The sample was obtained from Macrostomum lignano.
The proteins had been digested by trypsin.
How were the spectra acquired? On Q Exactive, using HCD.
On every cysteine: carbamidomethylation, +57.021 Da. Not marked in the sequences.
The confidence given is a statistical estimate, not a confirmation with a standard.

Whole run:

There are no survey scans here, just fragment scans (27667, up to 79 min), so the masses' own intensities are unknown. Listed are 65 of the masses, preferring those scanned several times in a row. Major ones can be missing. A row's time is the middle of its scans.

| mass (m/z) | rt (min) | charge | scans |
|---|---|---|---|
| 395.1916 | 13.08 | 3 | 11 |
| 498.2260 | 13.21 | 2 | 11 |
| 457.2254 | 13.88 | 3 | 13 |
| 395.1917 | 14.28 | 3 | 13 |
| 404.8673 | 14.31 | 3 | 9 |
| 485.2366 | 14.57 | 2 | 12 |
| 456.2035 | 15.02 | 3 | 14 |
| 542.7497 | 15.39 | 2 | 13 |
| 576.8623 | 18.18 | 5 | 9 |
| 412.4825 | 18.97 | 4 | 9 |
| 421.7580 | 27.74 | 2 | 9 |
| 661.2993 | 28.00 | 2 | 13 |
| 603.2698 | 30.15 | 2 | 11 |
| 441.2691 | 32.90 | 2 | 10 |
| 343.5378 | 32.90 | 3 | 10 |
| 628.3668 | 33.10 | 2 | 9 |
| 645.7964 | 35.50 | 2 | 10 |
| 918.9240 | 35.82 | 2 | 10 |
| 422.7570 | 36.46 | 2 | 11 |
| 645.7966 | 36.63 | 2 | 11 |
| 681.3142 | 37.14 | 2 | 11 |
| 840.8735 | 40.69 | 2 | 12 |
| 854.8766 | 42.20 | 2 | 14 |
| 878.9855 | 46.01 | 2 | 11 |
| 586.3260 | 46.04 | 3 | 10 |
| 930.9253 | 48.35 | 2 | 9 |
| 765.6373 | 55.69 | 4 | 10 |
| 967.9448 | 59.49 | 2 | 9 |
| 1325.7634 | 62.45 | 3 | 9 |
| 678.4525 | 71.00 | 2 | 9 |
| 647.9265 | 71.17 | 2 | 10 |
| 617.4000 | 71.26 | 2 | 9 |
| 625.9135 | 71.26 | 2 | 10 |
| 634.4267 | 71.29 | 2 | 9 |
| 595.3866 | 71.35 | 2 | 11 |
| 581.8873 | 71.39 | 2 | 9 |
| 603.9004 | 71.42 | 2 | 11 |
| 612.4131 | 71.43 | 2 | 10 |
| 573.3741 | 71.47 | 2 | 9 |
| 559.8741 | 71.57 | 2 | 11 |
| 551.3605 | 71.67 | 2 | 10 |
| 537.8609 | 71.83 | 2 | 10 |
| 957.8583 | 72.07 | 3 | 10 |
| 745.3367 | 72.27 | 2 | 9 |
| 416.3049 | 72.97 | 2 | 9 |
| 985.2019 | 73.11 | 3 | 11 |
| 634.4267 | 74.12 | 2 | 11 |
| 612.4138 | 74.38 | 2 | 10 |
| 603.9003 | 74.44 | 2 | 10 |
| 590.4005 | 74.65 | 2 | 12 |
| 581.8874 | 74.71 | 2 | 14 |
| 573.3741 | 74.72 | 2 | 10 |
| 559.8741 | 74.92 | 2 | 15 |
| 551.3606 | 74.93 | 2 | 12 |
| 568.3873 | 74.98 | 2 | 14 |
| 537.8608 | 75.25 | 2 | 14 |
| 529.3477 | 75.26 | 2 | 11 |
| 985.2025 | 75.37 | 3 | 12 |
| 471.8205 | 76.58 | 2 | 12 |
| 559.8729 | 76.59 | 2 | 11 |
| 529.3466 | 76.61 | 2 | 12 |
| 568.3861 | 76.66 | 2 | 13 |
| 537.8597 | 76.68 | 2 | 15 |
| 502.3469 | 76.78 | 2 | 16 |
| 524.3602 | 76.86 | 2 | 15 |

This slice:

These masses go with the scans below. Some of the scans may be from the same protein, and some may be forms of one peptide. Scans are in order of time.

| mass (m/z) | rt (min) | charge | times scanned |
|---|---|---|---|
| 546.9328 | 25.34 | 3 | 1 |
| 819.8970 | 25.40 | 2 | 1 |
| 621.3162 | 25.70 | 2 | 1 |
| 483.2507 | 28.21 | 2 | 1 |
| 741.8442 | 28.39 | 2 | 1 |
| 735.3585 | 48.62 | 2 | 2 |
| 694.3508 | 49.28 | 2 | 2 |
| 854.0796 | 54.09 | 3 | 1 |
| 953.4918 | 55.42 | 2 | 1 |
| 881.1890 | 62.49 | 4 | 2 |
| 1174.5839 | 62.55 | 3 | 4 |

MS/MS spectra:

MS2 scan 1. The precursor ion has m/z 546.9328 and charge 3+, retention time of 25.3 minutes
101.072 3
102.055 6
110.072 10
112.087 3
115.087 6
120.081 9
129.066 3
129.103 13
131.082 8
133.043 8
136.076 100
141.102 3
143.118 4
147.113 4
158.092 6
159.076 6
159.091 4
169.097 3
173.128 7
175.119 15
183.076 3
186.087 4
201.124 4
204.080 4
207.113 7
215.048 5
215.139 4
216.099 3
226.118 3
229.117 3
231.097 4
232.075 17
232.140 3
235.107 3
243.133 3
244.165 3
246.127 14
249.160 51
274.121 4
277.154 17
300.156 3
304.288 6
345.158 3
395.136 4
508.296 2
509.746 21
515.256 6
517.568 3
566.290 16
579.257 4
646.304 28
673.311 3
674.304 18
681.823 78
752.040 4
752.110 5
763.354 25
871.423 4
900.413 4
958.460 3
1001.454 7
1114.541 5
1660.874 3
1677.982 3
Peptide candidates:
1) LYACITSRPGQCGR	50%
2) LYACLTSRPGQCGR	50%
Leucine and isoleucine cannot be told apart here.
Ion assignments (top candidate): imm. Q 101.072; imm. R-NH3 112.087; imm. C(cam) 133.043; imm. Y 136.076; y1-NH3 158.092; y1 175.119; internal GQ 186.087; internal AC-CO 204.080; internal YA-CO 207.113; internal IT 215.139; internal AC 232.075; y2 232.140; internal YA 235.107; internal CI-CO 246.127; a2 249.160; internal CI 274.121; b2 277.154; internal ACI 345.158; internal YAC 395.136; y9^2+ 509.746; y10^2+ 566.290; y11^2+ 646.304; y12-NH3^2+ 673.311; y6 674.304; y12^2+ 681.823; y13^2+ 763.354; y8-NH3 900.413; y9-NH3 1001.454; y10-NH3 1114.541

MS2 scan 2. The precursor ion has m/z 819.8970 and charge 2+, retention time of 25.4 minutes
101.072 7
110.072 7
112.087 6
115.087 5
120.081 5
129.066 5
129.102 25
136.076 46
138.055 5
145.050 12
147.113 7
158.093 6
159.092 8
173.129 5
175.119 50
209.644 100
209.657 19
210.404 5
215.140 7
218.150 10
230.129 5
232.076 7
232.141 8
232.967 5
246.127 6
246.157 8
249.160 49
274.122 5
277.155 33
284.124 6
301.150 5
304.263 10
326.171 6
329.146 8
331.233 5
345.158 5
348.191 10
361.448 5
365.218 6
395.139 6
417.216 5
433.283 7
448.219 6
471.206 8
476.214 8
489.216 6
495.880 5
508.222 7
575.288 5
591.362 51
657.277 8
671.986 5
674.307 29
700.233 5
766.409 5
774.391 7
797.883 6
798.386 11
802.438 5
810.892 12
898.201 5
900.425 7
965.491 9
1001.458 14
Peptide candidates:
1) LYACITSRPGQCGR	45%
2) LYACLTSRPGQCGR	45%
Leucine and isoleucine cannot be told apart here.
Ion assignments (top candidate): imm. Q 101.072; imm. R-NH3 112.087; imm. Y 136.076; y1-NH3 158.093; y1 175.119; y2 232.141; a2 249.160; b2 277.155; internal ACI 345.158; b3 348.191; internal YAC 395.139; b4 508.222; y6-NH3 657.277; y6 674.307; precursor-H2O^2+ 810.892; b8 965.491; y9-NH3 1001.458

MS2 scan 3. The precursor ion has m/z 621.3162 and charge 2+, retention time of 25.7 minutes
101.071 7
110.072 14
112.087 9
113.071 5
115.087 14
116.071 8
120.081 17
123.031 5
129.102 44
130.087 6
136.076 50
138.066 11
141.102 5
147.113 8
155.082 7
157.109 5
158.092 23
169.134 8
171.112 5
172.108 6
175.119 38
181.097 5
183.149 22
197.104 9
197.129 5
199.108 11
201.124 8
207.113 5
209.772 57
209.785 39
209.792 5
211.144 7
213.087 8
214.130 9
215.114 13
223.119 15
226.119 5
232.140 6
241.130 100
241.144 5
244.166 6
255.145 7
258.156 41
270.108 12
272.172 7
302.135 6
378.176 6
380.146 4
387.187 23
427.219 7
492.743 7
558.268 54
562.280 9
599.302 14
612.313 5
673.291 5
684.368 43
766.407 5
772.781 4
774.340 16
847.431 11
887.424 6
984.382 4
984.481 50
Peptide candidates:
1) TRPLTDYYGR	99%
Ion assignments: imm. R-NH3 112.087; imm. Y 136.076; y1-H2O 157.109; y1-NH3 158.092; y1 175.119; internal PL-CO 183.149; internal PL 211.144; y2-H2O 214.130; y2-NH3 215.114; y2 232.140; b2-NH3 241.130; b2 258.156; y3-NH3 378.176; internal TDY 380.146; internal PLTD 427.219; y8^2+ 492.743; y4 558.268; y9-NH3^2+ 562.280; precursor-H2O^2+ 612.313; y5 673.291; b6 684.368; y6 774.340; b7 847.431; y7 887.424; y8 984.481

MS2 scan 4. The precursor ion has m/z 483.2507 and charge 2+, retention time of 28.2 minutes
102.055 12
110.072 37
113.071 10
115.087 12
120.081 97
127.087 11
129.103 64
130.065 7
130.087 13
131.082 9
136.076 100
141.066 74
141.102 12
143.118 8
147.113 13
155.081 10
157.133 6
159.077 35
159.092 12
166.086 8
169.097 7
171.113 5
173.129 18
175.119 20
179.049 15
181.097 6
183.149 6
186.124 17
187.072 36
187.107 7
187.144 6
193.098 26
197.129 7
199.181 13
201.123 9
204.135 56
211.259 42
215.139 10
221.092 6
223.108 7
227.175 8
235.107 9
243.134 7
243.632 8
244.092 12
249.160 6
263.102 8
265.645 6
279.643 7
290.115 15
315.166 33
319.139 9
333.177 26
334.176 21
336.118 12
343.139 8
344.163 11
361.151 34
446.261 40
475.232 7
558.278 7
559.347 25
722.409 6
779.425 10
Peptide candidates:
1) ADGYILEGK	99%
Ion assignments: imm. E 102.055; y1-H2O 129.103; y1-NH3 130.087; imm. Y 136.076; y1 147.113; a2 159.077; y2-H2O 186.124; b2 187.072; y2-NH3 187.107; y2 204.135; b3 244.092; y3-H2O 315.166; y3 333.177; internal GYI 334.176; internal DGY 336.118; y4 446.261; y5 559.347; y6 722.409; y7 779.425

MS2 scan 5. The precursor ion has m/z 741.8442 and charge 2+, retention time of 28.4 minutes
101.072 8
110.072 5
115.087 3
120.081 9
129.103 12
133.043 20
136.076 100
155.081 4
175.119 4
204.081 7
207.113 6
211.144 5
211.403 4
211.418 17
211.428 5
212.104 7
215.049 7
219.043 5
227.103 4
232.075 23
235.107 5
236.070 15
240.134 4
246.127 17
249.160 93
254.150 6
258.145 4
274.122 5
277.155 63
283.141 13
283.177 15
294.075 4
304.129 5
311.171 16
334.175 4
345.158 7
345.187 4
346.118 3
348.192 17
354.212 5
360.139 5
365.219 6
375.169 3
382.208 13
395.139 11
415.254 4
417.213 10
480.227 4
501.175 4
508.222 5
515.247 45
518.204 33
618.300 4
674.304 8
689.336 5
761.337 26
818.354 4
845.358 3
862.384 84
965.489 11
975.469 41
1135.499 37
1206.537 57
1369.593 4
Peptide candidates:
1) LYACITSRPGQCG	50%
2) LYACLTSRPGQCG	50%
Leucine and isoleucine cannot be told apart here.
Ion assignments (top candidate): imm. Q 101.072; imm. C(cam) 133.043; imm. Y 136.076; internal PG 155.081; internal AC-CO 204.081; internal YA-CO 207.113; internal AC 232.075; internal YA 235.107; y2 236.070; internal CI-CO 246.127; a2 249.160; internal CI 274.122; b2 277.155; internal PGQ 283.141; internal ACI 345.158; internal TSR 345.187; y3-H2O 346.118; b3 348.192; internal CIT 375.169; internal YAC 395.139; a4 480.227; y5-NH3 501.175; b4 508.222; y5 518.204; y6 674.304; y7 761.337; y8-NH3 845.358; y8 862.384; b8 965.489; y9 975.469; y10 1135.499; y11 1206.537; y12 1369.593

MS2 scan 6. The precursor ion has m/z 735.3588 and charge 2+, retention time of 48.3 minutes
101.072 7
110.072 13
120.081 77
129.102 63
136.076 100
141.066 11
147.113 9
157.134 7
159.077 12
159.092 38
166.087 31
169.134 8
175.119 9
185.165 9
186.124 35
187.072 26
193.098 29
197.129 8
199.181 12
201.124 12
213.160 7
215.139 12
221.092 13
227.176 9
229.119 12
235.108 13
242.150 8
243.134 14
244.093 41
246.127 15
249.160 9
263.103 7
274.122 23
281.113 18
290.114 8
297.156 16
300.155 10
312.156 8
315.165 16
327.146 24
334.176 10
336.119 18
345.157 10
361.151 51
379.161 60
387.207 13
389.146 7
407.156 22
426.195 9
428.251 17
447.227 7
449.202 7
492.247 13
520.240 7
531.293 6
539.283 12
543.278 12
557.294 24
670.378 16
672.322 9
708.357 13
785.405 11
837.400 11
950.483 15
Against scan 4, the neutral mass is about 504.22 Da heavier. Shared peaks include that scan's b2 and b3. Moved by the same mass: that scan's y2 to 708.357 (y6 here), y3 to 837.400 (y7 here), y4 to 950.483 (y8 here).
Peptide candidates:
1) ADGYILEGKELDF	99%
Ion assignments: imm. F 120.081; imm. Y 136.076; a2 159.077; y1 166.087; b2 187.072; b3 244.093; y2-H2O 263.103; y2 281.113; internal EGK-H2O 297.156; internal LEG 300.155; internal EGK 315.165; internal GYI 334.176; internal DGY 336.119; a4 379.161; b4-H2O 389.146; b4 407.156; internal LEGK 428.251; internal DGYI 449.202; a5 492.247; b5 520.240; y6 708.357; y7 837.400; y8 950.483

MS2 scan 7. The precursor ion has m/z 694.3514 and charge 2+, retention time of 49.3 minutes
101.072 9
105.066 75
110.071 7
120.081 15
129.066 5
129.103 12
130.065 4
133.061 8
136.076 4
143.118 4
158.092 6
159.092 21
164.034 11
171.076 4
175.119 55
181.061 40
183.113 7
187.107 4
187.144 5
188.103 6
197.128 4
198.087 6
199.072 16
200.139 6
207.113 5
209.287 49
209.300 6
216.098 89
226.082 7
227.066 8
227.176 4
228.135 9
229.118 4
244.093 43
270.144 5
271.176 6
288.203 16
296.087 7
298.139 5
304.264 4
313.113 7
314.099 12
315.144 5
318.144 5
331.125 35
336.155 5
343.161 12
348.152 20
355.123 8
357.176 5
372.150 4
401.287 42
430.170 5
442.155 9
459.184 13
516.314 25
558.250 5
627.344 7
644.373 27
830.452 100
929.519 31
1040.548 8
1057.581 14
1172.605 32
Peptide candidates:
1) SQDQVWQDLLR	99%
Ion assignments: imm. Q 101.072; y1-NH3 158.092; imm. W 159.092; y1 175.119; a2 188.103; b2-H2O 198.087; b2-NH3 199.072; internal QV-CO 200.139; b2 216.098; internal LL 227.176; internal QV 228.135; internal DL 229.118; internal QD 244.093; y2-NH3 271.176; y2 288.203; b3-H2O 313.113; b3-NH3 314.099; internal WQ 315.144; b3 331.125; internal DQV 343.161; internal QDL 357.176; internal QDQ 372.150; y3 401.287; internal WQD 430.170; b4-NH3 442.155; b4 459.184; y4 516.314; b5 558.250; y5-NH3 627.344; y5 644.373; y6 830.452; y7 929.519; y8-NH3 1040.548; y8 1057.581; y9 1172.605

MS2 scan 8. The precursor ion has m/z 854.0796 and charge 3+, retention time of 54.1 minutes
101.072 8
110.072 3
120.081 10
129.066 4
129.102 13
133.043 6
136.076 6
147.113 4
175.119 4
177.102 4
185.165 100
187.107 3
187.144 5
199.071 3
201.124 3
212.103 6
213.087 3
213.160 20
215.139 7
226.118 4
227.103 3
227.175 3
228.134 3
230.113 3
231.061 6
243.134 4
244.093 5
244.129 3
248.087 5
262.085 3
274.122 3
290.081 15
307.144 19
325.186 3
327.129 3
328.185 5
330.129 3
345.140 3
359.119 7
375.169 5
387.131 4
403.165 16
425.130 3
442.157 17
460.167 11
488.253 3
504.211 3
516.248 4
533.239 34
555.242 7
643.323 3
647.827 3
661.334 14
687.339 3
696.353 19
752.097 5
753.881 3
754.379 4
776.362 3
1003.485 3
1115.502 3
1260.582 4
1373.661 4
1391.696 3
Peptide candidates:
1) LVDDQTICEIIEQNLDKPECK	99%
Ion assignments: imm. Q 101.072; y1-H2O 129.102; imm. C(cam) 133.043; y1 147.113; a2 185.165; internal TI-CO 187.144; internal QT-H2O 212.103; b2 213.160; internal TI 215.139; internal PE 227.103; internal II 227.175; internal NL 228.134; internal QT 230.113; internal DD 231.061; internal EI 243.134; internal DQ 244.093; internal DK 244.129; internal CE-CO 262.085; internal IC 274.122; internal CE 290.081; y2 307.144; internal DQT-H2O 327.129; b3 328.185; internal VDD 330.129; internal DQT 345.140; internal DDQ 359.119; internal TIC 375.169; internal PEC 387.131; internal ICE 403.165; internal DDQT 460.167; internal TICE 504.211; internal ICEI 516.248; y4 533.239; y5-H2O 643.323; y5 661.334; y11^2+ 687.339; y6 776.362; y8 1003.485; y10 1260.582; y11 1373.661

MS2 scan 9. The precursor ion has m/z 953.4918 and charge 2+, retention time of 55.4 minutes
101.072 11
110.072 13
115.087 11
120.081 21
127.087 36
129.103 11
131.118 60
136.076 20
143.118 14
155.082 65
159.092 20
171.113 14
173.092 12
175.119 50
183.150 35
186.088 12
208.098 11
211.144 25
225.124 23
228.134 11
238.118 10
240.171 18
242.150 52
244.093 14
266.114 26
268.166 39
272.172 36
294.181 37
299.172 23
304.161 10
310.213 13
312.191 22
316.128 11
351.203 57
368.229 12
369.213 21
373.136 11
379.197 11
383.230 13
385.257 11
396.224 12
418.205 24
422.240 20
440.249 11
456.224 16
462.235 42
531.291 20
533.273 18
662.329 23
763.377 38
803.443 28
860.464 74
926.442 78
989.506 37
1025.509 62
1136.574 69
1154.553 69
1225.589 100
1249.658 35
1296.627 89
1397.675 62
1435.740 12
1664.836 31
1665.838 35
Peptide candidates:
1) LQGPLTAAEVYTMLNER	99%
Ion assignments: imm. Q 101.072; internal GP-CO 127.087; imm. Y 136.076; internal GP 155.082; internal TA 173.092; y1 175.119; internal PL-CO 183.150; internal QG 186.088; internal PL 211.144; b2-NH3 225.124; b2 242.150; internal NE 244.093; internal GPL 268.166; internal PLT-H2O 294.181; b3 299.172; y2 304.161; internal PLT 312.191; a4 368.229; internal GPLT 369.213; b4-NH3 379.197; internal PLTA 383.230; b4 396.224; y3 418.205; y4 531.291; y5 662.329; y6 763.377; y7 926.442; y8 1025.509; y9 1154.553; y10 1225.589; y11 1296.627; y12 1397.675; y15 1664.836; y15 13C 1665.838
Another precursor seems to contribute: VAGDEWLFEGPGTYLPR [z=2] - b2 171.113; b3 228.134; y2 272.172; y3 385.257; y7 803.443; y8 860.464; y9 989.506; y10 1136.574; y11 1249.658; y12 1435.740

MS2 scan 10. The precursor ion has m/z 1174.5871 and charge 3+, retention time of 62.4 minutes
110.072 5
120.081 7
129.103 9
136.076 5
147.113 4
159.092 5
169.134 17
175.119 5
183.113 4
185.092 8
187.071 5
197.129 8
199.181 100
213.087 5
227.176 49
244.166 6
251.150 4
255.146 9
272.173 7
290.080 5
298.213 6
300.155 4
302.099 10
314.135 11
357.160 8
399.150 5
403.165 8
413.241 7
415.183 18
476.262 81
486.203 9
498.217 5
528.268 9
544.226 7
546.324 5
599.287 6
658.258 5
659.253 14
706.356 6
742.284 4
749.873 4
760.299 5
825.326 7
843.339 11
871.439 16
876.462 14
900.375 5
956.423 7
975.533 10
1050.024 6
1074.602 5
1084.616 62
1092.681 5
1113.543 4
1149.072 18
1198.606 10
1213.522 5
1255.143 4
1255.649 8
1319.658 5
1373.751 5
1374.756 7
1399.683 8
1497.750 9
Peptide candidates:
1) LIADDPVCELVAQQLDRPECDPGILLDGFPR	99%
Ion assignments: imm. F 120.081; internal PV-CO 169.134; y1 175.119; internal DP-CO 185.092; internal AD 187.071; internal PV 197.129; a2 199.181; internal DP 213.087; b2 227.176; y2-NH3 255.146; y2 272.173; internal CE 290.080; b3 298.213; internal IAD 300.155; internal ADD 302.099; internal PVC 357.160; internal ADDP 399.150; internal CEL 403.165; b4 413.241; internal IADD 415.183; y4 476.262; internal PVCE 486.203; b5 528.268; internal PVCEL 599.287; y15^2+ 871.439; y10 1084.616; y19^2+ 1113.543; y20^2+ 1149.072; y21^2+ 1198.606; y22^2+ 1255.143; y22^2+ 13C 1255.649; y23^2+ 1319.658; y24^2+ 1399.683; y26^2+ 1497.750

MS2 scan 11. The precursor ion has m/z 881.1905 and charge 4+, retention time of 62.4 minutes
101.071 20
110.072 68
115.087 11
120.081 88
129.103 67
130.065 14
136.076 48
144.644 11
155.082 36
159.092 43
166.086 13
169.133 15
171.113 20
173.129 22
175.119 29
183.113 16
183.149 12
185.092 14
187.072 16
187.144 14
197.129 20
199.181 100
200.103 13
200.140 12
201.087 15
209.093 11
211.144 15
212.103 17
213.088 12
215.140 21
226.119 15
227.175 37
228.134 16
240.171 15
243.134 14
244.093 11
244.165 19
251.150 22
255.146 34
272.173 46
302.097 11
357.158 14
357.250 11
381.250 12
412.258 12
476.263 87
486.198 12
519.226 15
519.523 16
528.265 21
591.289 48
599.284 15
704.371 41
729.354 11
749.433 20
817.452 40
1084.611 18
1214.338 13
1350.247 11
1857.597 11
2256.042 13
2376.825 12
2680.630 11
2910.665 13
Same neutral mass as scan 10, in a different charge state and at about the same time. Shared peaks include that scan's b2, b5, y1, y2, y4 and y10.
Peptide candidates:
1) LIADDPVCELVAQQLDRPECDPGILLDGFPR	90%
Ion assignments: imm. Q 101.071; imm. F 120.081; y1 175.119; a2 199.181; b2 227.175; y2-NH3 255.146; y2 272.173; internal ADD 302.097; internal PVC 357.158; internal PGIL 381.250; internal LVAQ 412.258; y4 476.263; internal PVCE 486.198; b5 528.265; y5 591.289; internal PVCEL 599.284; y6 704.371; y7 817.452; y10 1084.611

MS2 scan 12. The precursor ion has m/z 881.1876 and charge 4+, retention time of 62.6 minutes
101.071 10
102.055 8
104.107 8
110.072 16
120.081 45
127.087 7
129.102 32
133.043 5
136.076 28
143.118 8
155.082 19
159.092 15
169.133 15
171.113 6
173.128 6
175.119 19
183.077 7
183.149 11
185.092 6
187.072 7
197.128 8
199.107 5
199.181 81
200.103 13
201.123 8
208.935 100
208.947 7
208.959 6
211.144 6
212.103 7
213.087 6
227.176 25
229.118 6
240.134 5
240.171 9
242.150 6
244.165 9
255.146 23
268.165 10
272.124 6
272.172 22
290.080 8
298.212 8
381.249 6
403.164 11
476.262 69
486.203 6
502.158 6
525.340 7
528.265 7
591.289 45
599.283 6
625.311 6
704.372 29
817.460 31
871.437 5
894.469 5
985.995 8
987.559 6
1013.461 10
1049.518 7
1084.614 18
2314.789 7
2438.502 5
The same precursor as scan 11 and at about the same time. The peaks in common include that scan's b5, y1, y2, y4, y5, y6, y7 and y10.
Peptide candidates:
1) LIADDPVCELVAQQLDRPECDPGILLDGFPR	99%
Ion assignments: imm. Q 101.071; imm. E 102.055; imm. F 120.081; internal PG-CO 127.087; imm. C(cam) 133.043; internal VA-CO 143.118; internal PG 155.082; internal PV-CO 169.133; internal VA 171.113; y1 175.119; internal DP-CO 185.092; internal AD 187.072; internal PV 197.128; a2 199.181; internal AQ 200.103; internal LD-CO 201.123; internal DP 213.087; b2 227.176; internal LD 229.118; internal QL 242.150; y2-NH3 255.146; internal PGI 268.165; y2 272.172; internal CE 290.080; b3 298.212; internal PGIL 381.249; internal CEL 403.164; y4 476.262; internal PVCE 486.203; internal PECD 502.158; b5 528.265; y5 591.289; internal PVCEL 599.283; y6 704.372; y7 817.460; y15^2+ 871.437; y9 987.559; b9 1013.461; y18^2+ 1049.518; y10 1084.614

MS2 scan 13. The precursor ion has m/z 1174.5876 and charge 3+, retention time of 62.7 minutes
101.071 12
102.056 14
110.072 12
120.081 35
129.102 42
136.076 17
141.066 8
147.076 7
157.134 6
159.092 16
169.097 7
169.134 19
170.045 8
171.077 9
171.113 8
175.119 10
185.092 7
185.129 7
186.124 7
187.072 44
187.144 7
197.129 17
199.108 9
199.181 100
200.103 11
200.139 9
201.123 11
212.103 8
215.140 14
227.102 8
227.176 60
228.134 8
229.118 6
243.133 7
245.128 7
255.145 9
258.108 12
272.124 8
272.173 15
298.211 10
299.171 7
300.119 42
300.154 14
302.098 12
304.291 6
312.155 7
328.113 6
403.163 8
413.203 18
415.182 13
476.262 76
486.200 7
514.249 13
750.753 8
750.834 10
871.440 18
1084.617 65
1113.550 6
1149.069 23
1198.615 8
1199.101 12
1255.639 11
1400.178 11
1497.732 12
The same precursor as scan 10 and at about the same time. Recurring here: that scan's y2, y4, y10, y15^2+, y19^2+, y20^2+, y21^2+ and y26^2+.
Peptide candidates:
1) LIADDPVCELVAQQLDRPECDPGILLDGFPR	90%
Ion assignments: imm. Q 101.071; imm. E 102.056; imm. F 120.081; internal IA-CO 157.134; internal PV-CO 169.134; internal VA 171.113; y1 175.119; internal IA 185.129; internal AD 187.072; internal PV 197.129; internal PE-CO 199.108; a2 199.181; internal AQ 200.103; internal LD-CO 201.123; internal EL-CO 215.140; internal PE 227.102; b2 227.176; internal LD 229.118; internal EL 243.133; internal FP 245.128; y2-NH3 255.145; y2 272.173; b3 298.211; internal VAQ 299.171; internal IAD 300.154; internal ADD 302.098; internal DPV 312.155; internal DDP 328.113; internal CEL 403.163; internal IADD 415.182; y4 476.262; internal PVCE 486.200; y15^2+ 871.440; y10 1084.617; y19^2+ 1113.550; y20^2+ 1149.069; y21^2+ 1198.615; y26^2+ 1497.732

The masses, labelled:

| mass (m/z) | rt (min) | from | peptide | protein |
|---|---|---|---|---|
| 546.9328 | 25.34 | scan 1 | LYACITSRPGQCGR (I or L uncertain) | 40S ribosomal protein S8 (A0A267G1U1) |
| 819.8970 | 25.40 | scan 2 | LYACITSRPGQCGR (I or L uncertain) | 40S ribosomal protein S8 (A0A267G1U1) |
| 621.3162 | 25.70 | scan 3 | TRPLTDYYGR | ADK_lid domain-containing protein (A0A1I8J1K1) |
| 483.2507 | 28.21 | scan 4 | ADGYILEGK | 40S ribosomal protein S8 (A0A267G1U1) |
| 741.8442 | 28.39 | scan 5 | LYACITSRPGQCG (I or L uncertain) | 40S ribosomal protein S8 (A0A267G1U1) |
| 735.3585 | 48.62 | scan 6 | ADGYILEGKELDF | 40S ribosomal protein S8 (A0A267G1U1) |
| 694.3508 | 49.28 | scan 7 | SQDQVWQDLLR | ADK_lid domain-containing protein (A0A1I8J1K1) |
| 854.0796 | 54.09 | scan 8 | LVDDQTICEIIEQNLDKPECK | ADK_lid domain-containing protein (A0A1I8J1K1) |
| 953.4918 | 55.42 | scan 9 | LQGPLTAAEVYTMLNER | Glycerol-3-phosphate dehydrogenase [NAD(+)] (A0A1I8I8R0) |
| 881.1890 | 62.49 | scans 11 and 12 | LIADDPVCELVAQQLDRPECDPGILLDGFPR | ADK_lid domain-containing protein (A0A1I8J1K1) |
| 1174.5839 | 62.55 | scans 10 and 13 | LIADDPVCELVAQQLDRPECDPGILLDGFPR | ADK_lid domain-containing protein (A0A1I8J1K1) |

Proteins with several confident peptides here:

- Scans 1, 2, 4, 5 and 6: 4 peptides of 40S ribosomal protein S8 (BOX15_Mlig003328g1, A0A267G1U1). These scans cover residues 196-222 of its 233 residues.
- Scans 3, 7, 8, 10, 11, 12 and 13: 4 peptides of ADK_lid domain-containing protein (A0A1I8J1K1). These scans cover residues 76-106, 377-397, 531-540 and 552-562 of its 567 residues.